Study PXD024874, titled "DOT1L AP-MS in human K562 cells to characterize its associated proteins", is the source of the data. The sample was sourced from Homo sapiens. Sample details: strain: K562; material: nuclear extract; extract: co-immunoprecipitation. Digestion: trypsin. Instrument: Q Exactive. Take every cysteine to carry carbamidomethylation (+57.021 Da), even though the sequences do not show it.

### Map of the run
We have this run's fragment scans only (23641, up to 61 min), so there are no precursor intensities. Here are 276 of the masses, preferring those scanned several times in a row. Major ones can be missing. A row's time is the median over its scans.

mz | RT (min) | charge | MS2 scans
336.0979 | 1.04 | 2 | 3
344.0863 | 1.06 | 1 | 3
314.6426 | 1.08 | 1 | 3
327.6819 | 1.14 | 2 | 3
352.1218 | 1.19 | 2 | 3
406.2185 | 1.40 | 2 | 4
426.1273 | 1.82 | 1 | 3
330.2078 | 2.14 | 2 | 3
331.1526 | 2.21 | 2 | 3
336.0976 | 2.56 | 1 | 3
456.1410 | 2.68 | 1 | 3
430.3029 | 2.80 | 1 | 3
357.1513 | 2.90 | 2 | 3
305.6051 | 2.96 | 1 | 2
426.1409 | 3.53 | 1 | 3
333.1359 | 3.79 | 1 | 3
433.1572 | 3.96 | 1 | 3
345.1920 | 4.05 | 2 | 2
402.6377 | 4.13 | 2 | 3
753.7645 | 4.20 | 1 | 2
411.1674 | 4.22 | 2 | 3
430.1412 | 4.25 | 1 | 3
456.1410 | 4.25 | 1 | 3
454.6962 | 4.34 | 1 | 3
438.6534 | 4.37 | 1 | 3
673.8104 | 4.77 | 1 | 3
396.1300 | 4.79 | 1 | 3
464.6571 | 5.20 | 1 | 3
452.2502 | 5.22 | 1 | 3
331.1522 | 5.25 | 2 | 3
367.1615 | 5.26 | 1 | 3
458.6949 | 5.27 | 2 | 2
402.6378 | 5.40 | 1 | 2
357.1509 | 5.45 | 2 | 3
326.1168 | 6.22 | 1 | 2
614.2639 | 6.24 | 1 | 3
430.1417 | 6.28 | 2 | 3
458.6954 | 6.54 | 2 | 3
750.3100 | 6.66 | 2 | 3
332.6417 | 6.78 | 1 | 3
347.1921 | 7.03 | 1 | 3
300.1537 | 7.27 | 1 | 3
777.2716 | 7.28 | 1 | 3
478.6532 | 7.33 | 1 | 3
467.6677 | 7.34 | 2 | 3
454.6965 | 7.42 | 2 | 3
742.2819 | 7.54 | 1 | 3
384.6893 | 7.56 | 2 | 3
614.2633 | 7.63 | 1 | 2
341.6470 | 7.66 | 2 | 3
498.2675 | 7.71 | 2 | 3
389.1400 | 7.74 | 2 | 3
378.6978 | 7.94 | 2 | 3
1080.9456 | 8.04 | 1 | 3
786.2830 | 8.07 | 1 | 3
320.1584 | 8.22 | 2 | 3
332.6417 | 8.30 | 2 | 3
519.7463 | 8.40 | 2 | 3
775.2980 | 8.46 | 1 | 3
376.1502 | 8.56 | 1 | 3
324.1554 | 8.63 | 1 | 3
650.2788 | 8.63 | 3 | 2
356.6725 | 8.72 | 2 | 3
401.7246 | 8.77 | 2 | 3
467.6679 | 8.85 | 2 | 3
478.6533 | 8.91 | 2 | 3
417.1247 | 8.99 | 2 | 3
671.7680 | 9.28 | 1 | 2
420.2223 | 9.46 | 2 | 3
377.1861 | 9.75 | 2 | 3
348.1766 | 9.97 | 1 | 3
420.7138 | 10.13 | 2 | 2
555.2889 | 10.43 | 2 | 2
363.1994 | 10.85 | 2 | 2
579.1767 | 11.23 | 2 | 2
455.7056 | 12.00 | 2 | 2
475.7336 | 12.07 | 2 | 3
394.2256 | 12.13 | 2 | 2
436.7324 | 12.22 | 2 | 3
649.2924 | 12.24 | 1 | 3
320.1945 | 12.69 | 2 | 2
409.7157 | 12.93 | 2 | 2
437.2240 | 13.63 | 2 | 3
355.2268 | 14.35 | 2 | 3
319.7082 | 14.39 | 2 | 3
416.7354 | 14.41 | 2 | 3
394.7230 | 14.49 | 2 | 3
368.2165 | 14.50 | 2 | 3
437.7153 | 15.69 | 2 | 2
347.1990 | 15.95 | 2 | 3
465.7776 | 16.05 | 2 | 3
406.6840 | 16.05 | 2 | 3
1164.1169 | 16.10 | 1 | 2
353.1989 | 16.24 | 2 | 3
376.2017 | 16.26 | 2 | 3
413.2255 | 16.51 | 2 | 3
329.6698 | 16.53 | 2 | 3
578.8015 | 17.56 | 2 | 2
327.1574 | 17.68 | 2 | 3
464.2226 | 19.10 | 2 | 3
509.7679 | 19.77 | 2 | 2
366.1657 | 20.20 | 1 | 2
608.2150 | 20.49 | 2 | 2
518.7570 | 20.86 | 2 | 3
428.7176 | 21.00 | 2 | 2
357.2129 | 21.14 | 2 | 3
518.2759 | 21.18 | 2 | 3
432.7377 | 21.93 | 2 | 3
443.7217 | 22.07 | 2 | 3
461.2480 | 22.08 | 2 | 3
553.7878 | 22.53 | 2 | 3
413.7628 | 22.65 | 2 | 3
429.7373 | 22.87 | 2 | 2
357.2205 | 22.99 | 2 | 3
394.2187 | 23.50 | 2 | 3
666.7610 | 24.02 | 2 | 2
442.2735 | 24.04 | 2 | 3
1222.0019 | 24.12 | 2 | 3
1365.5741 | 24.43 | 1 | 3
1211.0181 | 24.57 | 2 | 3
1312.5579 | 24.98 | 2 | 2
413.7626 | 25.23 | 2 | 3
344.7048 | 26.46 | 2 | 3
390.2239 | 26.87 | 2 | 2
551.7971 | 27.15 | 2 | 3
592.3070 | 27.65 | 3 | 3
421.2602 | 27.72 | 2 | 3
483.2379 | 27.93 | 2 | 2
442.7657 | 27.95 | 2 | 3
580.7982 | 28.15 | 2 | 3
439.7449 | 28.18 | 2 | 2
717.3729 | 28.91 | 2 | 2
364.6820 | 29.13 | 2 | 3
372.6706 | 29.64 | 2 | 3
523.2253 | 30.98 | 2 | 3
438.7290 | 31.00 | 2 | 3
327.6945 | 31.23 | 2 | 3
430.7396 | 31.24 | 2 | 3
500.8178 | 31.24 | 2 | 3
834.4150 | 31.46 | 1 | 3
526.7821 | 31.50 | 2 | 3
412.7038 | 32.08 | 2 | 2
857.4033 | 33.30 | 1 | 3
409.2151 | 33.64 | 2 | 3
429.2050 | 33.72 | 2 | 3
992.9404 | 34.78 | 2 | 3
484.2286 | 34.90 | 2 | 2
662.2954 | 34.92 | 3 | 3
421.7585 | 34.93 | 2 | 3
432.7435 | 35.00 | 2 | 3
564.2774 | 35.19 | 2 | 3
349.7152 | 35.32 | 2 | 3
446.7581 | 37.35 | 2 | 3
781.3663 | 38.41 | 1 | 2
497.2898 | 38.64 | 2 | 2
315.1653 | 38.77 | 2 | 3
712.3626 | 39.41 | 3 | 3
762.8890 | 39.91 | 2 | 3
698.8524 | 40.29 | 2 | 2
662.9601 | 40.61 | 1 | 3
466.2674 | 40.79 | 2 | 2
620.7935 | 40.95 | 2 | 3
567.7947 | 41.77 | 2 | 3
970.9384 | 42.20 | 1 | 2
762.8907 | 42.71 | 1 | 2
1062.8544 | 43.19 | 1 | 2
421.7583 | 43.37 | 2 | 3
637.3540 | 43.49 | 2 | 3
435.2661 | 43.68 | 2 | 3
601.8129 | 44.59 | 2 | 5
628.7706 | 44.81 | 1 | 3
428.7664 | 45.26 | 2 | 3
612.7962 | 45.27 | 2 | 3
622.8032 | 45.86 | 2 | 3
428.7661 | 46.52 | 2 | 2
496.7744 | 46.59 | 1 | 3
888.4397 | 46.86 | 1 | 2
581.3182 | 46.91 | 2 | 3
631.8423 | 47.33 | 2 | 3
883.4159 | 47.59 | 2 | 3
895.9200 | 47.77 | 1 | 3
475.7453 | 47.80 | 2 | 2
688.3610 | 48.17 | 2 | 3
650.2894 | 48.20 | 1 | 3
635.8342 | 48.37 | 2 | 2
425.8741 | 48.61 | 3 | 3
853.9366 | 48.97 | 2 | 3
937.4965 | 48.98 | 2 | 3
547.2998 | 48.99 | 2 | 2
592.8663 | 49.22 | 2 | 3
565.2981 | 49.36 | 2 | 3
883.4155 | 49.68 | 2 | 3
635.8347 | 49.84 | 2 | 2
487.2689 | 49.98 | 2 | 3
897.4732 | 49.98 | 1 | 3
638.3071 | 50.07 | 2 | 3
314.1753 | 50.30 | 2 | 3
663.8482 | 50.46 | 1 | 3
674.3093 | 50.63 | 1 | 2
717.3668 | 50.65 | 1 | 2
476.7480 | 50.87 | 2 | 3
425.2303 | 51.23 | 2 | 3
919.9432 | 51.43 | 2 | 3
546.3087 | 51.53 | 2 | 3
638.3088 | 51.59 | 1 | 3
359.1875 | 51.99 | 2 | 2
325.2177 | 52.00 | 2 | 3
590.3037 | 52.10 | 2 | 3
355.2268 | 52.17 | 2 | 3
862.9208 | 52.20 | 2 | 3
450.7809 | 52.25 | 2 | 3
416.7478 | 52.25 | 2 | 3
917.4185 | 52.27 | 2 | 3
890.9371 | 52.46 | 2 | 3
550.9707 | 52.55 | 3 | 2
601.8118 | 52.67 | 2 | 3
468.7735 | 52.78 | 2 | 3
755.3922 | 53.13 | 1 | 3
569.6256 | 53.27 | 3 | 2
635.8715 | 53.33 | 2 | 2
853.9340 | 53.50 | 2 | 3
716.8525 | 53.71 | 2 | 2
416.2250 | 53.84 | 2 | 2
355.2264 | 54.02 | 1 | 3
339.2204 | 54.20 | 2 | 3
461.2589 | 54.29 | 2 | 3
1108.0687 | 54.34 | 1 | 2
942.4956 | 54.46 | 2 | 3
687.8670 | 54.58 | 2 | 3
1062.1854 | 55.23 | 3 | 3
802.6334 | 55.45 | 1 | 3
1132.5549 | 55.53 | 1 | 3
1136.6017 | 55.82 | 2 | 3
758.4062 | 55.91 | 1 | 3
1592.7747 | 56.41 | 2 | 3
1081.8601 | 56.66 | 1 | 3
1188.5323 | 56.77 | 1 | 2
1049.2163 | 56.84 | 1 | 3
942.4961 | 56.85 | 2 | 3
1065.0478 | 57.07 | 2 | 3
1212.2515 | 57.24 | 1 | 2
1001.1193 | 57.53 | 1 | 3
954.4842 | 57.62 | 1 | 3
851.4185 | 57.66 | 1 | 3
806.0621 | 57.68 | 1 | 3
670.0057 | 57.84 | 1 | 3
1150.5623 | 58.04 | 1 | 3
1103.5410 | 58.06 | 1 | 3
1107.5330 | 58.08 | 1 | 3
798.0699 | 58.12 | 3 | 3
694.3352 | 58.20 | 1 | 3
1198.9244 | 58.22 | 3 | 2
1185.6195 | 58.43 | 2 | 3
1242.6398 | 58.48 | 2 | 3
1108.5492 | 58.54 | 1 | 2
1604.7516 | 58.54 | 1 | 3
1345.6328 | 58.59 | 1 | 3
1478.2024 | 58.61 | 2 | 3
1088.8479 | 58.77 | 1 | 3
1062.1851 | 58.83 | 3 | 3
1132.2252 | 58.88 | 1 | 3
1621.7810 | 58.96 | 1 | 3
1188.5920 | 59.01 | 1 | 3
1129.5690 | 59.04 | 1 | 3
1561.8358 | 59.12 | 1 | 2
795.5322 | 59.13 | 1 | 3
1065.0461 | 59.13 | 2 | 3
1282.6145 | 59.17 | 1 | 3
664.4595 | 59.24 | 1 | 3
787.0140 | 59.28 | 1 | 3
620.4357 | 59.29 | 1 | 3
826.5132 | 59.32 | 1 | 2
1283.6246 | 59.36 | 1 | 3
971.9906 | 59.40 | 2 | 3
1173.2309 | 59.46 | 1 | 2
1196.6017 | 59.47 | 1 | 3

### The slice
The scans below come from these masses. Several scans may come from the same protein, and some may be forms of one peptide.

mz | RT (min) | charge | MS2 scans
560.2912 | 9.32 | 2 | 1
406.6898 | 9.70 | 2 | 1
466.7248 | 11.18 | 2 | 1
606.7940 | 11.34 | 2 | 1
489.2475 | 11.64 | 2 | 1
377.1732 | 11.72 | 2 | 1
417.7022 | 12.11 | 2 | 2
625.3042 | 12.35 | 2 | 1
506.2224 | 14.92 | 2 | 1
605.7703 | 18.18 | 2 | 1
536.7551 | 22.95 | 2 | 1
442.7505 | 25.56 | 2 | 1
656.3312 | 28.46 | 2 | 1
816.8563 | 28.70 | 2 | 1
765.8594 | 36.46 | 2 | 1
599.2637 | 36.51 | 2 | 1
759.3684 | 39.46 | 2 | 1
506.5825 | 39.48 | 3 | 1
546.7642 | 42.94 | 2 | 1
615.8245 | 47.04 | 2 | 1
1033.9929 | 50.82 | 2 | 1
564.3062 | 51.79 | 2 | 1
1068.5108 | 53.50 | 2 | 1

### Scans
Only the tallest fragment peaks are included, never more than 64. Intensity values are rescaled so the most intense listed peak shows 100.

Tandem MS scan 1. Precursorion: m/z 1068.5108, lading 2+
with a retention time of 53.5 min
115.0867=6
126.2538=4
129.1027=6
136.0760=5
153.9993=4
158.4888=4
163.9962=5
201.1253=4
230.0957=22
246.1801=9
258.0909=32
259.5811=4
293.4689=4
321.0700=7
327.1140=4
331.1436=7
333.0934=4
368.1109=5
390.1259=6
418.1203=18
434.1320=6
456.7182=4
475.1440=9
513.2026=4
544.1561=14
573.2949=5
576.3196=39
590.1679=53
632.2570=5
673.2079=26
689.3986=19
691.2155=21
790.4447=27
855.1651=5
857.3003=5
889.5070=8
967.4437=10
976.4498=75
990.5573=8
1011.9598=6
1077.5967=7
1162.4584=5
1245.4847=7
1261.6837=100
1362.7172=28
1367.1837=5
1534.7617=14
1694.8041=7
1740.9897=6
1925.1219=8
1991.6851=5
Best match: LAPCCGDTPSSTVTLGCLVK 99%
Interpreted peaks:
115.0867=6 [?]
126.2538=4 [?]
129.1027=6 [y1-H2O]
136.0760=5 [?]
153.9993=4 [?]
158.4888=4 [?]
163.9962=5 [?]
201.1253=4 [?]
230.0957=22 [int PC-CO]
246.1801=9 [y2]
258.0909=32 [int PC]
259.5811=4 [?]
293.4689=4 [?]
321.0700=7 [int CC]
327.1140=4 [?]
331.1436=7 [int LGC]
333.0934=4 [?]
368.1109=5 [?]
390.1259=6 [?]
418.1203=18 [int PCC]
434.1320=6 [int CGDT]
456.7182=4 [?]
475.1440=9 [int PCCG]
513.2026=4 [?]
544.1561=14 [?]
573.2949=5 [?]
576.3196=39 [y5]
590.1679=53 [int PCCGD]
632.2570=5 [?]
673.2079=26 [?]
689.3986=19 [y6]
691.2155=21 [int PCCGDT]
790.4447=27 [y7]
855.1651=5 [?]
857.3003=5 [?]
889.5070=8 [y8]
967.4437=10 [y18-H2O(2+)]
976.4498=75 [y18(2+)]
990.5573=8 [y9]
1011.9598=6 [y19(2+)]
1077.5967=7 [y10]
1162.4584=5 [?]
1245.4847=7 [?]
1261.6837=100 [y12]
1362.7172=28 [y13]
1367.1837=5 [?]
1534.7617=14 [y15]
1694.8041=7 [y16]
1740.9897=6 [?]
1925.1219=8 [?]
1991.6851=5 [?]

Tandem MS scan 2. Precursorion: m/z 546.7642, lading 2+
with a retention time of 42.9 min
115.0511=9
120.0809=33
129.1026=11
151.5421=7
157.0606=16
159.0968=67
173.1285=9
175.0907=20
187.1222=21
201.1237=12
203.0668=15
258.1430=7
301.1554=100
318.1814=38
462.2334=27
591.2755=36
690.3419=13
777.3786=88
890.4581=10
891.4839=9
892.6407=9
Best match: SDISVEWEK 99%
Interpreted peaks:
115.0511=9 [?]
120.0809=33 [?]
129.1026=11 [y1-H2O]
151.5421=7 [?]
157.0606=16 [?]
159.0968=67 [?]
173.1285=9 [?]
175.0907=20 [?]
187.1222=21 [?]
201.1237=12 [?]
203.0668=15 [b2]
258.1430=7 [y2-H2O]
301.1554=100 [?]
318.1814=38 [?]
462.2334=27 [y3]
591.2755=36 [y4]
690.3419=13 [y5]
777.3786=88 [y6]
890.4581=10 [y7]
891.4839=9 [?]
892.6407=9 [?]

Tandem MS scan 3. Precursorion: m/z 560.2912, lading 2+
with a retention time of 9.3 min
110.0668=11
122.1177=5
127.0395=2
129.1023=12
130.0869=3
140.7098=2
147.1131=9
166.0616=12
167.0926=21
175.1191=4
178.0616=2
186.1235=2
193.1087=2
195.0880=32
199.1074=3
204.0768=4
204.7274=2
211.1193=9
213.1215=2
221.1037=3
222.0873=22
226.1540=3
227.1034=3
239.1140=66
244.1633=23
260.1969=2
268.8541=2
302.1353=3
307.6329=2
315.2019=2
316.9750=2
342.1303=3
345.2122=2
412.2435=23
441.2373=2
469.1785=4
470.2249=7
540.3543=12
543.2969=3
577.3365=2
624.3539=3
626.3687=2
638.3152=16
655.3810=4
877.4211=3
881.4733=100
Best match: THPEDKPAPK 99%
Protein: 5'-3' exoribonuclease 2 (XRN2, Q9H0D6)
Interpreted peaks:
110.0668=11 [?]
122.1177=5 [?]
127.0395=2 [?]
129.1023=12 [y1-H2O]
130.0869=3 [y1-NH3]
140.7098=2 [?]
147.1131=9 [y1]
166.0616=12 [?]
167.0926=21 [?]
175.1191=4 [?]
178.0616=2 [?]
186.1235=2 [?]
193.1087=2 [?]
195.0880=32 [?]
199.1074=3 [int PE-CO]
204.0768=4 [?]
204.7274=2 [?]
211.1193=9 [a2]
213.1215=2 [?]
221.1037=3 [b2-H2O]
222.0873=22 [?]
226.1540=3 [y2-H2O]
227.1034=3 [int PE]
239.1140=66 [b2]
244.1633=23 [y2]
260.1969=2 [?]
268.8541=2 [?]
302.1353=3 [?]
307.6329=2 [?]
315.2019=2 [y3]
316.9750=2 [?]
342.1303=3 [int PED]
345.2122=2 [?]
412.2435=23 [?]
441.2373=2 [y8(2+)]
469.1785=4 [?]
470.2249=7 [int PEDK]
540.3543=12 [y5]
543.2969=3 [?]
577.3365=2 [?]
624.3539=3 [?]
626.3687=2 [?]
638.3152=16 [int PEDKPA]
655.3810=4 [y6]
877.4211=3 [?]
881.4733=100 [y8]

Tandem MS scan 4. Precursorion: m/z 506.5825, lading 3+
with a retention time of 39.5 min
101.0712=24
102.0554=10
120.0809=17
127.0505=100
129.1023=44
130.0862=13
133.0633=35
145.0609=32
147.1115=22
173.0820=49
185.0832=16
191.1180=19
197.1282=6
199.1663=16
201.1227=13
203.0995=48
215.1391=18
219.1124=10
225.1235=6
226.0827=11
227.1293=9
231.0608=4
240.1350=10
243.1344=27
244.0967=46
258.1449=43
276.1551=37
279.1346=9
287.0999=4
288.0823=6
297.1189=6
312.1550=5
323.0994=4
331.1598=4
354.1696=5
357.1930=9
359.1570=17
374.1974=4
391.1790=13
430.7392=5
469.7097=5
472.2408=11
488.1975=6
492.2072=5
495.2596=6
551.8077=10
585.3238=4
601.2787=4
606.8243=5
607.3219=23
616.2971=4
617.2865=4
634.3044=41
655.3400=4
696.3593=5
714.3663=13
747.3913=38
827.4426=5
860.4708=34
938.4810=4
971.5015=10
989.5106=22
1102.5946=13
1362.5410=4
Best match: GDDQLELIKDDEK 99%
Protein: Heterogeneous nuclear ribonucleoproteins C1/C2 (HNRNPC, P07910) (or a close relative)
Interpreted peaks:
101.0712=24 [immonium Q]
102.0554=10 [immonium E]
120.0809=17 [?]
127.0505=100 [?]
129.1023=44 [y1-H2O]
130.0862=13 [y1-NH3]
133.0633=35 [?]
145.0609=32 [a2]
147.1115=22 [y1]
173.0820=49 [?]
185.0832=16 [?]
191.1180=19 [?]
197.1282=6 [?]
199.1663=16 [?]
201.1227=13 [?]
203.0995=48 [?]
215.1391=18 [?]
219.1124=10 [?]
225.1235=6 [?]
226.0827=11 [?]
227.1293=9 [?]
231.0608=4 [?]
240.1350=10 [?]
243.1344=27 [?]
244.0967=46 [?]
258.1449=43 [y2-H2O]
276.1551=37 [y2]
279.1346=9 [?]
287.0999=4 [?]
288.0823=6 [b3]
297.1189=6 [?]
312.1550=5 [?]
323.0994=4 [?]
331.1598=4 [?]
354.1696=5 [?]
357.1930=9 [?]
359.1570=17 [int KDD]
374.1974=4 [y6(2+)]
391.1790=13 [y3]
430.7392=5 [y7(2+)]
469.7097=5 [?]
472.2408=11 [int IKDD]
488.1975=6 [y4-H2O]
492.2072=5 [?]
495.2596=6 [y8(2+)]
551.8077=10 [y9(2+)]
585.3238=4 [?]
601.2787=4 [?]
606.8243=5 [y10-H2O(2+)]
607.3219=23 [y10-NH3(2+)]
616.2971=4 [y5-H2O]
617.2865=4 [?]
634.3044=41 [y5]
655.3400=4 [?]
696.3593=5 [?]
714.3663=13 [?]
747.3913=38 [y6]
827.4426=5 [?]
860.4708=34 [y7]
938.4810=4 [?]
971.5015=10 [y8-H2O]
989.5106=22 [y8]
1102.5946=13 [y9]
1362.5410=4 [?]

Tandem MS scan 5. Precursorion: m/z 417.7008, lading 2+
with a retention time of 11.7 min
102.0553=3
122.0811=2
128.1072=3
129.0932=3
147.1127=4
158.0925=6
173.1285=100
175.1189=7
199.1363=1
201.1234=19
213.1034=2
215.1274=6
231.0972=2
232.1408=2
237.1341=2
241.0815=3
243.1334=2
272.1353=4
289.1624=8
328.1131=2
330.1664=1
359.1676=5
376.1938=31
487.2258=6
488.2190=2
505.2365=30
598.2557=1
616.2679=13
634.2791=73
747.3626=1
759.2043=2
Best match: SLEENSR 90% or SLEESNR 5%
Protein: Centrosomal protein of 72 kDa (CEP72, Q9P209)
Interpreted peaks, assuming the first:
102.0553=3 [immonium E]
122.0811=2 [?]
128.1072=3 [?]
129.0932=3 [?]
147.1127=4 [?]
158.0925=6 [y1-NH3]
173.1285=100 [a2]
175.1189=7 [y1]
199.1363=1 [?]
201.1234=19 [b2]
213.1034=2 [?]
215.1274=6 [?]
231.0972=2 [?]
232.1408=2 [?]
237.1341=2 [?]
241.0815=3 [?]
243.1334=2 [int LE]
272.1353=4 [?]
289.1624=8 [?]
328.1131=2 [?]
330.1664=1 [b3]
359.1676=5 [y3-NH3]
376.1938=31 [y3]
487.2258=6 [y4-H2O]
488.2190=2 [?]
505.2365=30 [y4]
598.2557=1 [?]
616.2679=13 [y5-H2O]
634.2791=73 [y5]
747.3626=1 [y6]
759.2043=2 [?]

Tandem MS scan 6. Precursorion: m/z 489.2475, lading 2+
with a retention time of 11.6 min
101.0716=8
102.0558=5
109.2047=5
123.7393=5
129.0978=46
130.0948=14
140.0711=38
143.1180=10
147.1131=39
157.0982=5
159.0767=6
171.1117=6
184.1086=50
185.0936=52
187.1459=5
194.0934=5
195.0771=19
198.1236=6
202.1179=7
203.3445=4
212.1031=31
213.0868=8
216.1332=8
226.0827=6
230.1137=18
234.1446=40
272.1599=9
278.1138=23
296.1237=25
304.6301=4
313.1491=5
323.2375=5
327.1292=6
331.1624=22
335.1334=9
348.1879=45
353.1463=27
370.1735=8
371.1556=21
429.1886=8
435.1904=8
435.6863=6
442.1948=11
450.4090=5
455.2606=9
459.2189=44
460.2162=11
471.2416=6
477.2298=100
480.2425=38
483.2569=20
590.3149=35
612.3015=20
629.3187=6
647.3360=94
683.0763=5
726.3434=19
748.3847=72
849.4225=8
Best match: QTTGIENSK 99%
Interpreted peaks:
101.0716=8 [a1]
102.0558=5 [immonium E]
109.2047=5 [?]
123.7393=5 [?]
129.0978=46 [?]
130.0948=14 [?]
140.0711=38 [?]
143.1180=10 [int GI-CO]
147.1131=39 [y1]
157.0982=5 [?]
159.0767=6 [int TG]
171.1117=6 [int GI]
184.1086=50 [?]
185.0936=52 [?]
187.1459=5 [?]
194.0934=5 [?]
195.0771=19 [?]
198.1236=6 [?]
202.1179=7 [a2]
203.3445=4 [?]
212.1031=31 [b2-H2O]
213.0868=8 [b2-NH3]
216.1332=8 [y2-H2O]
226.0827=6 [?]
230.1137=18 [b2]
234.1446=40 [y2]
272.1599=9 [int TGI]
278.1138=23 [?]
296.1237=25 [?]
304.6301=4 [?]
313.1491=5 [b3-H2O]
323.2375=5 [?]
327.1292=6 [?]
331.1624=22 [b3]
335.1334=9 [?]
348.1879=45 [y3]
353.1463=27 [?]
370.1735=8 [b4-H2O]
371.1556=21 [b4-NH3]
429.1886=8 [?]
435.1904=8 [?]
435.6863=6 [?]
442.1948=11 [?]
450.4090=5 [?]
455.2606=9 [?]
459.2189=44 [y4-H2O]
460.2162=11 [?]
471.2416=6 [?]
477.2298=100 [y4]
480.2425=38 [precursor-H2O(2+)]
483.2569=20 [b5-H2O]
590.3149=35 [y5]
612.3015=20 [b6-H2O]
629.3187=6 [?]
647.3360=94 [y6]
683.0763=5 [?]
726.3434=19 [b7-H2O]
748.3847=72 [y7]
849.4225=8 [?]

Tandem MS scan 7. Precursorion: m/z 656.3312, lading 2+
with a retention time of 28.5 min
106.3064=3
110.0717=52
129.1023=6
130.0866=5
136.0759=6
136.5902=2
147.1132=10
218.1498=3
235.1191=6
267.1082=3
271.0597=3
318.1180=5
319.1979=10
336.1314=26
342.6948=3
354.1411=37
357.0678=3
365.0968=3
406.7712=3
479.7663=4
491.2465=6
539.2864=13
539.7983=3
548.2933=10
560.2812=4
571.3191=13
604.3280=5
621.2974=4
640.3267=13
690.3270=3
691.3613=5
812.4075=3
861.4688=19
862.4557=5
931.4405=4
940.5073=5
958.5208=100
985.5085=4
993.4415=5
Best match: SEHPGLSIGDTAK 99%
Protein: High mobility group protein B2 (HMGB2, P26583)
Interpreted peaks:
106.3064=3 [?]
110.0717=52 [immonium H]
129.1023=6 [y1-H2O]
130.0866=5 [y1-NH3]
136.0759=6 [?]
136.5902=2 [?]
147.1132=10 [y1]
218.1498=3 [y2]
235.1191=6 [int HP]
267.1082=3 [int EH]
271.0597=3 [?]
318.1180=5 [?]
319.1979=10 [y3]
336.1314=26 [b3-H2O]
342.6948=3 [?]
354.1411=37 [b3]
357.0678=3 [?]
365.0968=3 [?]
406.7712=3 [?]
479.7663=4 [y10(2+)]
491.2465=6 [y5]
539.2864=13 [y11-H2O(2+)]
539.7983=3 [?]
548.2933=10 [y11(2+)]
560.2812=4 [?]
571.3191=13 [?]
604.3280=5 [y6]
621.2974=4 [b6]
640.3267=13 [?]
690.3270=3 [b7-H2O]
691.3613=5 [y7]
812.4075=3 [?]
861.4688=19 [y9]
862.4557=5 [?]
931.4405=4 [?]
940.5073=5 [y10-H2O]
958.5208=100 [y10]
985.5085=4 [?]
993.4415=5 [?]

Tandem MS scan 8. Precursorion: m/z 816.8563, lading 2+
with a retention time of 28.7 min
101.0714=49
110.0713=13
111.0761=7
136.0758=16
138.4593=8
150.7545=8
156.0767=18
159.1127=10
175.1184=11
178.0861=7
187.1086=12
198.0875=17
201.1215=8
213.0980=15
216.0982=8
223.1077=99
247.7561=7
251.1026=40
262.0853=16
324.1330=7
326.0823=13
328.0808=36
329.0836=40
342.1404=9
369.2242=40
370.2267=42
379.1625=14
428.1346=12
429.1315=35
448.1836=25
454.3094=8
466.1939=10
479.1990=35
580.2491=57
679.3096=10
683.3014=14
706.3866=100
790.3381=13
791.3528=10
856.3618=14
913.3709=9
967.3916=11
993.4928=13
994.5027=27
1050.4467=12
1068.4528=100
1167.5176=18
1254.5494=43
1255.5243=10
Best match: SYQSVTCQVTHEGH 99%
Interpreted peaks:
101.0714=49 [immonium Q]
110.0713=13 [immonium H]
111.0761=7 [?]
136.0758=16 [immonium Y]
138.4593=8 [?]
150.7545=8 [?]
156.0767=18 [y1]
159.1127=10 [int SV-CO]
175.1184=11 [?]
178.0861=7 [?]
187.1086=12 [int SV]
198.0875=17 [int QS-H2O]
201.1215=8 [int VT]
213.0980=15 [y2]
216.0982=8 [int QS]
223.1077=99 [a2]
247.7561=7 [?]
251.1026=40 [b2]
262.0853=16 [int TC]
324.1330=7 [y3-H2O]
326.0823=13 [?]
328.0808=36 [?]
329.0836=40 [?]
342.1404=9 [y3]
369.2242=40 [?]
370.2267=42 [?]
379.1625=14 [b3]
428.1346=12 [?]
429.1315=35 [?]
448.1836=25 [b4-H2O]
454.3094=8 [?]
466.1939=10 [b4]
479.1990=35 [y4]
580.2491=57 [y5]
679.3096=10 [y6]
683.3014=14 [y12-NH3(2+)]
706.3866=100 [?]
790.3381=13 [y7-NH3]
791.3528=10 [?]
856.3618=14 [?]
913.3709=9 [?]
967.3916=11 [y8]
993.4928=13 [?]
994.5027=27 [?]
1050.4467=12 [y9-H2O]
1068.4528=100 [y9]
1167.5176=18 [y10]
1254.5494=43 [y11]
1255.5243=10 [?]

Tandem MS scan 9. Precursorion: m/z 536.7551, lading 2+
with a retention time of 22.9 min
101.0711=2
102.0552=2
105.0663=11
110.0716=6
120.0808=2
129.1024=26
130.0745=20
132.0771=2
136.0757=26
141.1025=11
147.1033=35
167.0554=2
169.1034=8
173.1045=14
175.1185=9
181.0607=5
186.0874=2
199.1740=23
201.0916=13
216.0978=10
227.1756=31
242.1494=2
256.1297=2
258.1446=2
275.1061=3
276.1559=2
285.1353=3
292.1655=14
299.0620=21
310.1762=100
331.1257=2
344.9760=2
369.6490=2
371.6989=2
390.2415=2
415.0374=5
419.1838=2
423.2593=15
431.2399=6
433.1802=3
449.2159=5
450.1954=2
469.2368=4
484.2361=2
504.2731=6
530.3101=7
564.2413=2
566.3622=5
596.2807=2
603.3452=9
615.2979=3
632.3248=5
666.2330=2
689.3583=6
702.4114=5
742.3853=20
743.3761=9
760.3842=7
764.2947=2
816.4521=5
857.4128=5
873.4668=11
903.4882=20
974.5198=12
Best match: SQDPDVHFK 45%
Protein: Clathrin heavy chain 1 (CLTC, Q00610), if the peptide is right
Interpreted peaks:
101.0711=2 [immonium Q]
102.0552=2 [?]
105.0663=11 [?]
110.0716=6 [immonium H]
120.0808=2 [immonium F]
129.1024=26 [y1-H2O]
130.0745=20 [?]
132.0771=2 [?]
136.0757=26 [?]
141.1025=11 [?]
147.1033=35 [?]
167.0554=2 [?]
169.1034=8 [?]
173.1045=14 [?]
175.1185=9 [?]
181.0607=5 [?]
186.0874=2 [?]
199.1740=23 [?]
201.0916=13 [?]
216.0978=10 [b2]
227.1756=31 [?]
242.1494=2 [?]
256.1297=2 [?]
258.1446=2 [?]
275.1061=3 [?]
276.1559=2 [?]
285.1353=3 [?]
292.1655=14 [?]
299.0620=21 [?]
310.1762=100 [?]
331.1257=2 [b3]
344.9760=2 [?]
369.6490=2 [?]
371.6989=2 [y6(2+)]
390.2415=2 [?]
415.0374=5 [?]
419.1838=2 [?]
423.2593=15 [?]
431.2399=6 [y3]
433.1802=3 [?]
449.2159=5 [?]
450.1954=2 [?]
469.2368=4 [?]
484.2361=2 [y8-H2O(2+)]
504.2731=6 [?]
530.3101=7 [y4]
564.2413=2 [?]
566.3622=5 [?]
596.2807=2 [?]
603.3452=9 [?]
615.2979=3 [?]
632.3248=5 [?]
666.2330=2 [?]
689.3583=6 [?]
702.4114=5 [?]
742.3853=20 [y6]
743.3761=9 [?]
760.3842=7 [?]
764.2947=2 [?]
816.4521=5 [?]
857.4128=5 [y7]
873.4668=11 [?]
903.4882=20 [?]
974.5198=12 [?]

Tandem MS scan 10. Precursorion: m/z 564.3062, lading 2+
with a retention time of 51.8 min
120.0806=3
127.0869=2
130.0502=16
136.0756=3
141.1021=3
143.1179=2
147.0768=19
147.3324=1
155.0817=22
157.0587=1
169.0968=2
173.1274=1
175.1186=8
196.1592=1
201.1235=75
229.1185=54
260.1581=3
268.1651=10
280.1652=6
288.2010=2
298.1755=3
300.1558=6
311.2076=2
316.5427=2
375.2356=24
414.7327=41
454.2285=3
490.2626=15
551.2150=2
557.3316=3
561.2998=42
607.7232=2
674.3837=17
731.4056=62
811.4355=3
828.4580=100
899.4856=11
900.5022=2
Best match: DLAPGIADSLR 99%
Protein: DNA-directed RNA polymerase I subunit RPA2 (POLR1B, Q9H9Y6)
Interpreted peaks:
120.0806=3 [?]
127.0869=2 [int PG-CO]
130.0502=16 [?]
136.0756=3 [?]
141.1021=3 [int AP-CO]
143.1179=2 [?]
147.0768=19 [?]
147.3324=1 [?]
155.0817=22 [int PG]
157.0587=1 [?]
169.0968=2 [int AP]
173.1274=1 [?]
175.1186=8 [y1]
196.1592=1 [?]
201.1235=75 [a2]
229.1185=54 [b2]
260.1581=3 [?]
268.1651=10 [int PGI]
280.1652=6 [?]
288.2010=2 [y2]
298.1755=3 [?]
300.1558=6 [b3]
311.2076=2 [?]
316.5427=2 [?]
375.2356=24 [y3]
414.7327=41 [y8(2+)]
454.2285=3 [b5]
490.2626=15 [y4]
551.2150=2 [?]
557.3316=3 [?]
561.2998=42 [y5]
607.7232=2 [?]
674.3837=17 [y6]
731.4056=62 [y7]
811.4355=3 [y8-NH3]
828.4580=100 [y8]
899.4856=11 [?]
900.5022=2 [?]

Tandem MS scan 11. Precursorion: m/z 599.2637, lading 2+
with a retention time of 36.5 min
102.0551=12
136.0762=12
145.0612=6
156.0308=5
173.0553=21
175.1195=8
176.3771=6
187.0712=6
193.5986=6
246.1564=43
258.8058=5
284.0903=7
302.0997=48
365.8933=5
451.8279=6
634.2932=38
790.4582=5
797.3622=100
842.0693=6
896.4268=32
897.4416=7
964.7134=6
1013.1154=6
Best match: DGEVYCIDAR 99%
Protein: Histone-lysine N-methyltransferase EHMT1 (EHMT1, Q9H9B1) (or a close relative)
Interpreted peaks:
102.0551=12 [immonium E]
136.0762=12 [immonium Y]
145.0612=6 [a2]
156.0308=5 [?]
173.0553=21 [b2]
175.1195=8 [y1]
176.3771=6 [?]
187.0712=6 [int GE]
193.5986=6 [?]
246.1564=43 [y2]
258.8058=5 [?]
284.0903=7 [b3-H2O]
302.0997=48 [b3]
365.8933=5 [?]
451.8279=6 [?]
634.2932=38 [y5]
790.4582=5 [?]
797.3622=100 [y6]
842.0693=6 [?]
896.4268=32 [y7]
897.4416=7 [?]
964.7134=6 [?]
1013.1154=6 [?]

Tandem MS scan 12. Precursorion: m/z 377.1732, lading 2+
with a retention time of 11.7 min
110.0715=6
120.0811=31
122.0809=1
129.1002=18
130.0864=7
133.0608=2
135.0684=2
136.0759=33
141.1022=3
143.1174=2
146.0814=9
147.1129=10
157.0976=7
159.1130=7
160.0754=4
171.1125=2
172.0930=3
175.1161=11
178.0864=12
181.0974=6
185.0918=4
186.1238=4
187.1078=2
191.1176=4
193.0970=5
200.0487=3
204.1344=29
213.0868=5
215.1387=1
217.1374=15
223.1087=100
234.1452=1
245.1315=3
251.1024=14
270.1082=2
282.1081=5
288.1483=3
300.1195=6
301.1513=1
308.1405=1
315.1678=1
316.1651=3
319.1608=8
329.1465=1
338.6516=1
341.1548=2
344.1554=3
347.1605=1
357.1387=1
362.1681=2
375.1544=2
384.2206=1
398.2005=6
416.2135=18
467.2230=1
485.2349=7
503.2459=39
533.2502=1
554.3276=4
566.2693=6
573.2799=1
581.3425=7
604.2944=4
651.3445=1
Best match: SYSPDGK 98%
Protein: Matrin-3 (MATR3, P43243)
Interpreted peaks:
110.0715=6 [?]
120.0811=31 [?]
122.0809=1 [?]
129.1002=18 [?]
130.0864=7 [y1-NH3]
133.0608=2 [?]
135.0684=2 [?]
136.0759=33 [immonium Y]
141.1022=3 [?]
143.1174=2 [?]
146.0814=9 [?]
147.1129=10 [y1]
157.0976=7 [int SP-CO]
159.1130=7 [?]
160.0754=4 [?]
171.1125=2 [?]
172.0930=3 [?]
175.1161=11 [?]
178.0864=12 [?]
181.0974=6 [?]
185.0918=4 [int SP]
186.1238=4 [y2-H2O]
187.1078=2 [y2-NH3]
191.1176=4 [?]
193.0970=5 [?]
200.0487=3 [?]
204.1344=29 [y2]
213.0868=5 [int PD]
215.1387=1 [?]
217.1374=15 [?]
223.1087=100 [a2]
234.1452=1 [?]
245.1315=3 [?]
251.1024=14 [b2]
270.1082=2 [int PDG]
282.1081=5 [int SPD-H2O]
288.1483=3 [?]
300.1195=6 [int SPD]
301.1513=1 [y3-H2O]
308.1405=1 [?]
315.1678=1 [?]
316.1651=3 [?]
319.1608=8 [y3]
329.1465=1 [?]
338.6516=1 [?]
341.1548=2 [?]
344.1554=3 [?]
347.1605=1 [?]
357.1387=1 [int SPDG]
362.1681=2 [?]
375.1544=2 [?]
384.2206=1 [?]
398.2005=6 [y4-H2O]
416.2135=18 [y4]
467.2230=1 [?]
485.2349=7 [y5-H2O]
503.2459=39 [y5]
533.2502=1 [?]
554.3276=4 [?]
566.2693=6 [?]
573.2799=1 [?]
581.3425=7 [?]
604.2944=4 [?]
651.3445=1 [?]

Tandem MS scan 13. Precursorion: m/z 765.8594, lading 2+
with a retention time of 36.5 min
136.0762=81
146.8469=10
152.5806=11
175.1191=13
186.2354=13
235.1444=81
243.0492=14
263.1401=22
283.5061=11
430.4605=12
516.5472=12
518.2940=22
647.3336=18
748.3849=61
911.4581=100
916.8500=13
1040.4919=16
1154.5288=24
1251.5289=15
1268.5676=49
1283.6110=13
Best match: YVNNEYTETELR 99%
Protein: Histone chaperone ASF1A (ASF1A, Q9Y294)
Interpreted peaks:
136.0762=81 [immonium Y]
146.8469=10 [?]
152.5806=11 [?]
175.1191=13 [y1]
186.2354=13 [?]
235.1444=81 [a2]
243.0492=14 [?]
263.1401=22 [b2]
283.5061=11 [?]
430.4605=12 [?]
516.5472=12 [?]
518.2940=22 [y4]
647.3336=18 [y5]
748.3849=61 [y6]
911.4581=100 [y7]
916.8500=13 [?]
1040.4919=16 [y8]
1154.5288=24 [y9]
1251.5289=15 [y10-NH3]
1268.5676=49 [y10]
1283.6110=13 [?]

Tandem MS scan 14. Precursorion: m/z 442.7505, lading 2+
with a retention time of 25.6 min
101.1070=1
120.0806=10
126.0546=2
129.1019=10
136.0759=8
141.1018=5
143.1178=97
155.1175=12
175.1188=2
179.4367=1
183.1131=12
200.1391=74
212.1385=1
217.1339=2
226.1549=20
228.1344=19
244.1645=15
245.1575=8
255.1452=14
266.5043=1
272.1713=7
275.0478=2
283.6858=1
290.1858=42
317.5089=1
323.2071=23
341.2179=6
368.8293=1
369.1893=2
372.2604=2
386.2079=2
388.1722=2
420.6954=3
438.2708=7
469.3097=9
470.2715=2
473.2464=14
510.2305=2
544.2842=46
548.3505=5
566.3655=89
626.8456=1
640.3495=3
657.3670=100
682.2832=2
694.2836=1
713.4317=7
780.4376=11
Best match: NILASNPR 99%
Protein: Histone chaperone ASF1A (ASF1A, Q9Y294) (or a close relative)
Interpreted peaks:
101.1070=1 [?]
120.0806=10 [?]
126.0546=2 [?]
129.1019=10 [?]
136.0759=8 [?]
141.1018=5 [?]
143.1178=97 [?]
155.1175=12 [?]
175.1188=2 [y1]
179.4367=1 [?]
183.1131=12 [?]
200.1391=74 [a2]
212.1385=1 [?]
217.1339=2 [?]
226.1549=20 [?]
228.1344=19 [b2]
244.1645=15 [?]
245.1575=8 [?]
255.1452=14 [y2-NH3]
266.5043=1 [?]
272.1713=7 [y2]
275.0478=2 [?]
283.6858=1 [?]
290.1858=42 [?]
317.5089=1 [?]
323.2071=23 [b3-H2O]
341.2179=6 [b3]
368.8293=1 [?]
369.1893=2 [y3-NH3]
372.2604=2 [?]
386.2079=2 [?]
388.1722=2 [?]
420.6954=3 [?]
438.2708=7 [?]
469.3097=9 [?]
470.2715=2 [?]
473.2464=14 [y4]
510.2305=2 [?]
544.2842=46 [y5]
548.3505=5 [?]
566.3655=89 [?]
626.8456=1 [?]
640.3495=3 [?]
657.3670=100 [y6]
682.2832=2 [?]
694.2836=1 [?]
713.4317=7 [?]
780.4376=11 [?]

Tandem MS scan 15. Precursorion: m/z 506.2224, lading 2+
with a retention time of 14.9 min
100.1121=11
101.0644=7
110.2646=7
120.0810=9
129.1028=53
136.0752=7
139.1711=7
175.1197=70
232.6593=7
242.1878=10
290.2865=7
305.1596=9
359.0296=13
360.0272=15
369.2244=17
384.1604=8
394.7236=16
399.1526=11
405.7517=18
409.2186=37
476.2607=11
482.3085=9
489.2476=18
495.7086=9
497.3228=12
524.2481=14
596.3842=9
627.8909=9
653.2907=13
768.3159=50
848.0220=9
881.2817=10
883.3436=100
Best match: KDDEDSFR 99%
Protein: 5'-3' exoribonuclease 2 (XRN2, Q9H0D6)
Interpreted peaks:
100.1121=11 [?]
101.0644=7 [?]
110.2646=7 [?]
120.0810=9 [immonium F]
129.1028=53 [?]
136.0752=7 [?]
139.1711=7 [?]
175.1197=70 [y1]
232.6593=7 [?]
242.1878=10 [?]
290.2865=7 [?]
305.1596=9 [y2-NH3]
359.0296=13 [?]
360.0272=15 [?]
369.2244=17 [?]
384.1604=8 [?]
394.7236=16 [?]
399.1526=11 [?]
405.7517=18 [?]
409.2186=37 [y3]
476.2607=11 [?]
482.3085=9 [?]
489.2476=18 [?]
495.7086=9 [?]
497.3228=12 [?]
524.2481=14 [y4]
596.3842=9 [?]
627.8909=9 [?]
653.2907=13 [y5]
768.3159=50 [y6]
848.0220=9 [?]
881.2817=10 [?]
883.3436=100 [y7]

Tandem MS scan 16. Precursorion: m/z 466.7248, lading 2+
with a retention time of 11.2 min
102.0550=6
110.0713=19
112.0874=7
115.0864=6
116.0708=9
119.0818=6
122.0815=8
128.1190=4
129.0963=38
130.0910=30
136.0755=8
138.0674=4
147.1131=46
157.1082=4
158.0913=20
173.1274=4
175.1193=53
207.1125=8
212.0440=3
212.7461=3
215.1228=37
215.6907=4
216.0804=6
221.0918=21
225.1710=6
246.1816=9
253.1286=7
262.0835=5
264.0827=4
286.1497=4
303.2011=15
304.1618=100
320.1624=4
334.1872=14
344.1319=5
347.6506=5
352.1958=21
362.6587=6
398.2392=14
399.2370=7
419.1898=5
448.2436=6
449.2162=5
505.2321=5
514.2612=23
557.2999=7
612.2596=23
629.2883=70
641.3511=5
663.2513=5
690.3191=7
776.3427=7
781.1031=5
Best match: RLEDDER 99%
Protein: Mediator of RNA polymerase II transcription subunit 15 (MED15, Q96RN5)
Interpreted peaks:
102.0550=6 [immonium E]
110.0713=19 [?]
112.0874=7 [immonium R-NH3]
115.0864=6 [?]
116.0708=9 [?]
119.0818=6 [?]
122.0815=8 [?]
128.1190=4 [?]
129.0963=38 [?]
130.0910=30 [?]
136.0755=8 [?]
138.0674=4 [?]
147.1131=46 [?]
157.1082=4 [y1-H2O]
158.0913=20 [y1-NH3]
173.1274=4 [?]
175.1193=53 [y1]
207.1125=8 [?]
212.0440=3 [?]
212.7461=3 [?]
215.1228=37 [?]
215.6907=4 [?]
216.0804=6 [?]
221.0918=21 [?]
225.1710=6 [?]
246.1816=9 [?]
253.1286=7 [?]
262.0835=5 [?]
264.0827=4 [?]
286.1497=4 [y2-H2O]
303.2011=15 [?]
304.1618=100 [y2]
320.1624=4 [?]
334.1872=14 [?]
344.1319=5 [?]
347.6506=5 [?]
352.1958=21 [?]
362.6587=6 [?]
398.2392=14 [?]
399.2370=7 [b3]
419.1898=5 [y3]
448.2436=6 [?]
449.2162=5 [?]
505.2321=5 [?]
514.2612=23 [b4]
557.2999=7 [?]
612.2596=23 [b5-NH3]
629.2883=70 [b5]
641.3511=5 [?]
663.2513=5 [y5]
690.3191=7 [?]
776.3427=7 [y6]
781.1031=5 [?]

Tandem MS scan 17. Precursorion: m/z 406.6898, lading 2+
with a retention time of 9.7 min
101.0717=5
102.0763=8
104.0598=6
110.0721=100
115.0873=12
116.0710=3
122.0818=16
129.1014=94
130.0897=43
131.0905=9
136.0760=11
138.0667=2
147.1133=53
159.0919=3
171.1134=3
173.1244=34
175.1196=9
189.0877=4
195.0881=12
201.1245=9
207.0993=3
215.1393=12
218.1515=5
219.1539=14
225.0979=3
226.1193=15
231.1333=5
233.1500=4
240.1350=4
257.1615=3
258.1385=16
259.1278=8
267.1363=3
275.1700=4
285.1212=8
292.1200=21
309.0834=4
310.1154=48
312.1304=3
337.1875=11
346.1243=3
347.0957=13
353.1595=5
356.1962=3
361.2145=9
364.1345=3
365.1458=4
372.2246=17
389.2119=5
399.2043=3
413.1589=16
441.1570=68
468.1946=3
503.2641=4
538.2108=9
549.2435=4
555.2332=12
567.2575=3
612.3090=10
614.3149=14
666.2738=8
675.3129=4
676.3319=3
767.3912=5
Best match: HGDMPQK 99%
Protein: Eukaryotic initiation factor 4A-III (EIF4A3, P38919)
Interpreted peaks:
101.0717=5 [immonium Q]
102.0763=8 [?]
104.0598=6 [?]
110.0721=100 [immonium H]
115.0873=12 [?]
116.0710=3 [?]
122.0818=16 [?]
129.1014=94 [y1-H2O]
130.0897=43 [?]
131.0905=9 [?]
136.0760=11 [?]
138.0667=2 [?]
147.1133=53 [y1]
159.0919=3 [?]
171.1134=3 [?]
173.1244=34 [?]
175.1196=9 [?]
189.0877=4 [?]
195.0881=12 [b2]
201.1245=9 [?]
207.0993=3 [?]
215.1393=12 [?]
218.1515=5 [?]
219.1539=14 [?]
225.0979=3 [?]
226.1193=15 [?]
231.1333=5 [?]
233.1500=4 [?]
240.1350=4 [?]
257.1615=3 [y2-H2O]
258.1385=16 [?]
259.1278=8 [?]
267.1363=3 [?]
275.1700=4 [y2]
285.1212=8 [?]
292.1200=21 [?]
309.0834=4 [?]
310.1154=48 [b3]
312.1304=3 [?]
337.1875=11 [?]
346.1243=3 [?]
347.0957=13 [?]
353.1595=5 [?]
356.1962=3 [?]
361.2145=9 [?]
364.1345=3 [?]
365.1458=4 [?]
372.2246=17 [y3]
389.2119=5 [?]
399.2043=3 [?]
413.1589=16 [a4]
441.1570=68 [b4]
468.1946=3 [?]
503.2641=4 [y4]
538.2108=9 [b5]
549.2435=4 [?]
555.2332=12 [?]
567.2575=3 [?]
612.3090=10 [?]
614.3149=14 [?]
666.2738=8 [b6]
675.3129=4 [y6]
676.3319=3 [?]
767.3912=5 [?]

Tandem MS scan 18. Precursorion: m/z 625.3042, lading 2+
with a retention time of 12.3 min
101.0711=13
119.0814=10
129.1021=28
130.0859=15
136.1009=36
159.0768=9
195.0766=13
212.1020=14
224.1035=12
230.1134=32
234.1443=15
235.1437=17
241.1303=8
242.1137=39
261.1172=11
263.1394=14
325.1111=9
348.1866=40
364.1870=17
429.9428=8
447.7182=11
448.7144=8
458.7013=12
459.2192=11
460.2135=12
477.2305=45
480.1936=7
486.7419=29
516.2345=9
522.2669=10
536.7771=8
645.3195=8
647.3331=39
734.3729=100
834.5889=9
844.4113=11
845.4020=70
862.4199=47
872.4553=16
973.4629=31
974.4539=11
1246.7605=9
Best match: GTTQQSGIENSK 99%
Interpreted peaks:
101.0711=13 [immonium Q]
119.0814=10 [?]
129.1021=28 [y1-H2O]
130.0859=15 [y1-NH3]
136.1009=36 [?]
159.0768=9 [b2]
195.0766=13 [?]
212.1020=14 [int TQ-H2O]
224.1035=12 [?]
230.1134=32 [int TQ]
234.1443=15 [y2]
235.1437=17 [?]
241.1303=8 [?]
242.1137=39 [b3-H2O]
261.1172=11 [?]
263.1394=14 [?]
325.1111=9 [?]
348.1866=40 [y3]
364.1870=17 [?]
429.9428=8 [?]
447.7182=11 [?]
448.7144=8 [?]
458.7013=12 [?]
459.2192=11 [y4-H2O]
460.2135=12 [?]
477.2305=45 [y4]
480.1936=7 [?]
486.7419=29 [y9-H2O(2+)]
516.2345=9 [b5]
522.2669=10 [?]
536.7771=8 [?]
645.3195=8 [?]
647.3331=39 [y6]
734.3729=100 [y7]
834.5889=9 [?]
844.4113=11 [y8-H2O]
845.4020=70 [y8-NH3]
862.4199=47 [y8]
872.4553=16 [?]
973.4629=31 [y9-NH3]
974.4539=11 [?]
1246.7605=9 [?]

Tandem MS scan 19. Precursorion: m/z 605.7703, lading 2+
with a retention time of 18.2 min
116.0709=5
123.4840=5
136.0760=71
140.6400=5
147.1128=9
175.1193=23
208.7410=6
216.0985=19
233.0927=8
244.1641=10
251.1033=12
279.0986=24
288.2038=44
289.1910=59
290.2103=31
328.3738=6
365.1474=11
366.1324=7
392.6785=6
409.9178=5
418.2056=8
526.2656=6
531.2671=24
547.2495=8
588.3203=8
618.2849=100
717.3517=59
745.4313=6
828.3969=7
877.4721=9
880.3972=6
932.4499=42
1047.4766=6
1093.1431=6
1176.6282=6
Best match: YDSQVAEENR 99%
Protein: mRNA-capping enzyme (RNGTT, O60942)
Interpreted peaks:
116.0709=5 [?]
123.4840=5 [?]
136.0760=71 [immonium Y]
140.6400=5 [?]
147.1128=9 [?]
175.1193=23 [y1]
208.7410=6 [?]
216.0985=19 [int SQ]
233.0927=8 [?]
244.1641=10 [?]
251.1033=12 [a2]
279.0986=24 [b2]
288.2038=44 [?]
289.1910=59 [?]
290.2103=31 [?]
328.3738=6 [?]
365.1474=11 [?]
366.1324=7 [b3]
392.6785=6 [?]
409.9178=5 [?]
418.2056=8 [y3]
526.2656=6 [?]
531.2671=24 [?]
547.2495=8 [y4]
588.3203=8 [?]
618.2849=100 [y5]
717.3517=59 [y6]
745.4313=6 [?]
828.3969=7 [y7-NH3]
877.4721=9 [?]
880.3972=6 [?]
932.4499=42 [y8]
1047.4766=6 [y9]
1093.1431=6 [?]
1176.6282=6 [?]

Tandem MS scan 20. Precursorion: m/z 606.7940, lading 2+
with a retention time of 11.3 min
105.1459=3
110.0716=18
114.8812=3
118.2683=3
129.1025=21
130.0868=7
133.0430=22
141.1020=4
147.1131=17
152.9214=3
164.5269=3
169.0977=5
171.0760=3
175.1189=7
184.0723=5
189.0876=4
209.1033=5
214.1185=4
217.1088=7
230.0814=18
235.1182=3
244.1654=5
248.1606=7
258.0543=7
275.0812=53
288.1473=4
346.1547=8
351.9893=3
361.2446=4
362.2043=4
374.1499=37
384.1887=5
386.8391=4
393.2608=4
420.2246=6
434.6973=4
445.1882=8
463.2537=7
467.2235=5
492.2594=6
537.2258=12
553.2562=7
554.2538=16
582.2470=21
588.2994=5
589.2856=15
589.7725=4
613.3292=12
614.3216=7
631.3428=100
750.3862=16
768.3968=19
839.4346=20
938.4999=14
Best match: CNVAHPATNTK 99%
Interpreted peaks:
105.1459=3 [?]
110.0716=18 [immonium H]
114.8812=3 [?]
118.2683=3 [?]
129.1025=21 [y1-H2O]
130.0868=7 [y1-NH3]
133.0430=22 [a1]
141.1020=4 [int PA-CO]
147.1131=17 [y1]
152.9214=3 [?]
164.5269=3 [?]
169.0977=5 [int PA]
171.0760=3 [?]
175.1189=7 [?]
184.0723=5 [?]
189.0876=4 [?]
209.1033=5 [int AH]
214.1185=4 [int NV]
217.1088=7 [?]
230.0814=18 [?]
235.1182=3 [int HP]
244.1654=5 [?]
248.1606=7 [y2]
258.0543=7 [b2-NH3]
275.0812=53 [b2]
288.1473=4 [?]
346.1547=8 [a3]
351.9893=3 [?]
361.2446=4 [?]
362.2043=4 [y3]
374.1499=37 [b3]
384.1887=5 [int PATN]
386.8391=4 [?]
393.2608=4 [?]
420.2246=6 [y8(2+)]
434.6973=4 [?]
445.1882=8 [b4]
463.2537=7 [y4]
467.2235=5 [?]
492.2594=6 [?]
537.2258=12 [?]
553.2562=7 [?]
554.2538=16 [a5]
582.2470=21 [b5]
588.2994=5 [?]
589.2856=15 [?]
589.7725=4 [?]
613.3292=12 [y6-H2O]
614.3216=7 [y6-NH3]
631.3428=100 [y6]
750.3862=16 [y7-H2O]
768.3968=19 [y7]
839.4346=20 [y8]
938.4999=14 [y9]

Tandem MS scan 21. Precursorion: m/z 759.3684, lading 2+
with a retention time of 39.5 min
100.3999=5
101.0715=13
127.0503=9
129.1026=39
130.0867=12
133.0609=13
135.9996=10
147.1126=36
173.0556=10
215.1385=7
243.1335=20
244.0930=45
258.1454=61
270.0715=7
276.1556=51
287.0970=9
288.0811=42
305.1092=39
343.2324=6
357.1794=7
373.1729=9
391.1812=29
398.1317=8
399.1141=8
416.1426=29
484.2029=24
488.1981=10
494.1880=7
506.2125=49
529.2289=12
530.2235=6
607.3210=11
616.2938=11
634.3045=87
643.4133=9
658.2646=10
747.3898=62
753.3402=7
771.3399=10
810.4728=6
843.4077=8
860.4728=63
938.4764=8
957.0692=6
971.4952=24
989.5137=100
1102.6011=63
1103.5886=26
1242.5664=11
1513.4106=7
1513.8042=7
The same neutral mass as scan 4, at another charge and at about the same time. Shared peaks include scan 4's y1, y2, y3, y5, y6, y7, y8 and y9.
Best match: GDDQLELIKDDEK 99%
Protein: Heterogeneous nuclear ribonucleoproteins C1/C2 (HNRNPC, P07910) (or a close relative)
Interpreted peaks:
100.3999=5 [?]
101.0715=13 [immonium Q]
127.0503=9 [?]
129.1026=39 [y1-H2O]
130.0867=12 [y1-NH3]
133.0609=13 [?]
135.9996=10 [?]
147.1126=36 [y1]
173.0556=10 [b2]
215.1385=7 [int LE-CO]
243.1335=20 [int LE]
244.0930=45 [int DQ]
258.1454=61 [y2-H2O]
270.0715=7 [b3-H2O]
276.1556=51 [y2]
287.0970=9 [?]
288.0811=42 [b3]
305.1092=39 [?]
343.2324=6 [?]
357.1794=7 [int DQL]
373.1729=9 [y3-H2O]
391.1812=29 [y3]
398.1317=8 [b4-H2O]
399.1141=8 [b4-NH3]
416.1426=29 [b4]
484.2029=24 [?]
488.1981=10 [y4-H2O]
494.1880=7 [?]
506.2125=49 [y4]
529.2289=12 [b5]
530.2235=6 [?]
607.3210=11 [y10-NH3(2+)]
616.2938=11 [y5-H2O]
634.3045=87 [y5]
643.4133=9 [?]
658.2646=10 [b6]
747.3898=62 [y6]
753.3402=7 [b7-H2O]
771.3399=10 [b7]
810.4728=6 [?]
843.4077=8 [?]
860.4728=63 [y7]
938.4764=8 [?]
957.0692=6 [?]
971.4952=24 [y8-H2O]
989.5137=100 [y8]
1102.6011=63 [y9]
1103.5886=26 [?]
1242.5664=11 [b11]
1513.4106=7 [?]
1513.8042=7 [?]

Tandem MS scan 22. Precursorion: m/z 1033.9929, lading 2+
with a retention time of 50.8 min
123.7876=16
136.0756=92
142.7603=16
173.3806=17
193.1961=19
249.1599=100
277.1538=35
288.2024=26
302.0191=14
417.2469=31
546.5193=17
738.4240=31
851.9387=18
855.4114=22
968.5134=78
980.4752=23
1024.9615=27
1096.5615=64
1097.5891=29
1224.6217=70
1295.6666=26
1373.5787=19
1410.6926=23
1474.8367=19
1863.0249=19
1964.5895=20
Best match: YLYTDDAQQTEAHLEIR as its M+1 isotope 99%
Protein: Fibroblast growth factor 21 (FGF21, Q9NSA1)
Interpreted peaks:
123.7876=16 [?]
136.0756=92 [immonium Y]
142.7603=16 [?]
173.3806=17 [?]
193.1961=19 [?]
249.1599=100 [a2]
277.1538=35 [b2]
288.2024=26 [y2]
302.0191=14 [?]
417.2469=31 [y3]
546.5193=17 [?]
738.4240=31 [y6]
851.9387=18 [?]
855.4114=22 [?]
968.5134=78 [y8]
980.4752=23 [?]
1024.9615=27 [?]
1096.5615=64 [y9]
1097.5891=29 [?]
1224.6217=70 [y10]
1295.6666=26 [y11]
1373.5787=19 [?]
1410.6926=23 [y12]
1474.8367=19 [?]
1863.0249=19 [?]
1964.5895=20 [?]

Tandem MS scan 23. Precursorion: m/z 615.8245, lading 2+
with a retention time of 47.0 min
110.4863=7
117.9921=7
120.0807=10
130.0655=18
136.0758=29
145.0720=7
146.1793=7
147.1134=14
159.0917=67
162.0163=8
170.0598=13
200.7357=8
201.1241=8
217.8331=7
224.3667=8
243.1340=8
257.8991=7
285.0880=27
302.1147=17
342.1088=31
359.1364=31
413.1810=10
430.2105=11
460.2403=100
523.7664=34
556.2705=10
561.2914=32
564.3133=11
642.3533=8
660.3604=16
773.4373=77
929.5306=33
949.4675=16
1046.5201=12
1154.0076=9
Best match: WDGVIVTPSEK 99%
Protein: Interleukin enhancer-binding factor 2 (ILF2, Q12905)
Interpreted peaks:
110.4863=7 [?]
117.9921=7 [?]
120.0807=10 [?]
130.0655=18 [?]
136.0758=29 [?]
145.0720=7 [?]
146.1793=7 [?]
147.1134=14 [y1]
159.0917=67 [immonium W]
162.0163=8 [?]
170.0598=13 [?]
200.7357=8 [?]
201.1241=8 [int VT]
217.8331=7 [?]
224.3667=8 [?]
243.1340=8 [?]
257.8991=7 [?]
285.0880=27 [?]
302.1147=17 [b2]
342.1088=31 [?]
359.1364=31 [b3]
413.1810=10 [?]
430.2105=11 [?]
460.2403=100 [y4]
523.7664=34 [?]
556.2705=10 [?]
561.2914=32 [y5]
564.3133=11 [?]
642.3533=8 [y6-H2O]
660.3604=16 [y6]
773.4373=77 [y7]
929.5306=33 [y9]
949.4675=16 [?]
1046.5201=12 [?]
1154.0076=9 [?]

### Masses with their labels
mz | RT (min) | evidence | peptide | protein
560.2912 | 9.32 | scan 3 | THPEDKPAPK | XRN2
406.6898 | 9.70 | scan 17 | HGDMPQK | EIF4A3
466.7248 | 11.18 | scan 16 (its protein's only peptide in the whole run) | RLEDDER | MED15 (rests on one peptide)
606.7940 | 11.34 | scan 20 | CNVAHPATNTK | -
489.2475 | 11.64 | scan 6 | QTTGIENSK | -
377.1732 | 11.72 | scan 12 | SYSPDGK | MATR3
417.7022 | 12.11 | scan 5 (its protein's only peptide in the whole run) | SLEENSR | CEP72 (rests on one peptide)
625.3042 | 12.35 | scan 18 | GTTQQSGIENSK | -
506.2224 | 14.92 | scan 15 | KDDEDSFR | XRN2
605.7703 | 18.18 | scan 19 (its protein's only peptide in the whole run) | YDSQVAEENR | RNGTT (rests on one peptide)
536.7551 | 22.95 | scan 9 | SQDPDVHFK (only a guess) | CLTC, if the peptide is right
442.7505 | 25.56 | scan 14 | NILASNPR | ASF1A (or a close relative)
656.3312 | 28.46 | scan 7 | SEHPGLSIGDTAK | HMGB2
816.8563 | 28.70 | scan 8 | SYQSVTCQVTHEGH | -
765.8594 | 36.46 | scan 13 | YVNNEYTETELR | ASF1A
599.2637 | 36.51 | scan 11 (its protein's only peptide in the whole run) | DGEVYCIDAR | EHMT1 (or a close relative) (rests on one peptide)
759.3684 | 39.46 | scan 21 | GDDQLELIKDDEK | HNRNPC (or a close relative)
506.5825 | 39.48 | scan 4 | GDDQLELIKDDEK | HNRNPC (or a close relative)
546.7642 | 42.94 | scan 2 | SDISVEWEK | -
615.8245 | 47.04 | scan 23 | WDGVIVTPSEK | ILF2
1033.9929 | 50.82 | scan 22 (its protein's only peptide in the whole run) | YLYTDDAQQTEAHLEIR as its M+1 isotope | FGF21 (rests on one peptide)
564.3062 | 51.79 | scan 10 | DLAPGIADSLR | POLR1B
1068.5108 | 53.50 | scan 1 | LAPCCGDTPSSTVTLGCLVK | -

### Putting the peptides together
- Scans 3 and 15: 2 peptides of 5'-3' exoribonuclease 2 (XRN2, Q9H0D6). These scans cover residues 63-72 and 408-415 of its 950 residues.
- Scans 13 and 14: 2 peptides of Histone chaperone ASF1A (ASF1A, Q9Y294). These scans cover residues 112-123 and 138-145 of its 204 residues. 1 of the peptides could also come from a close relative.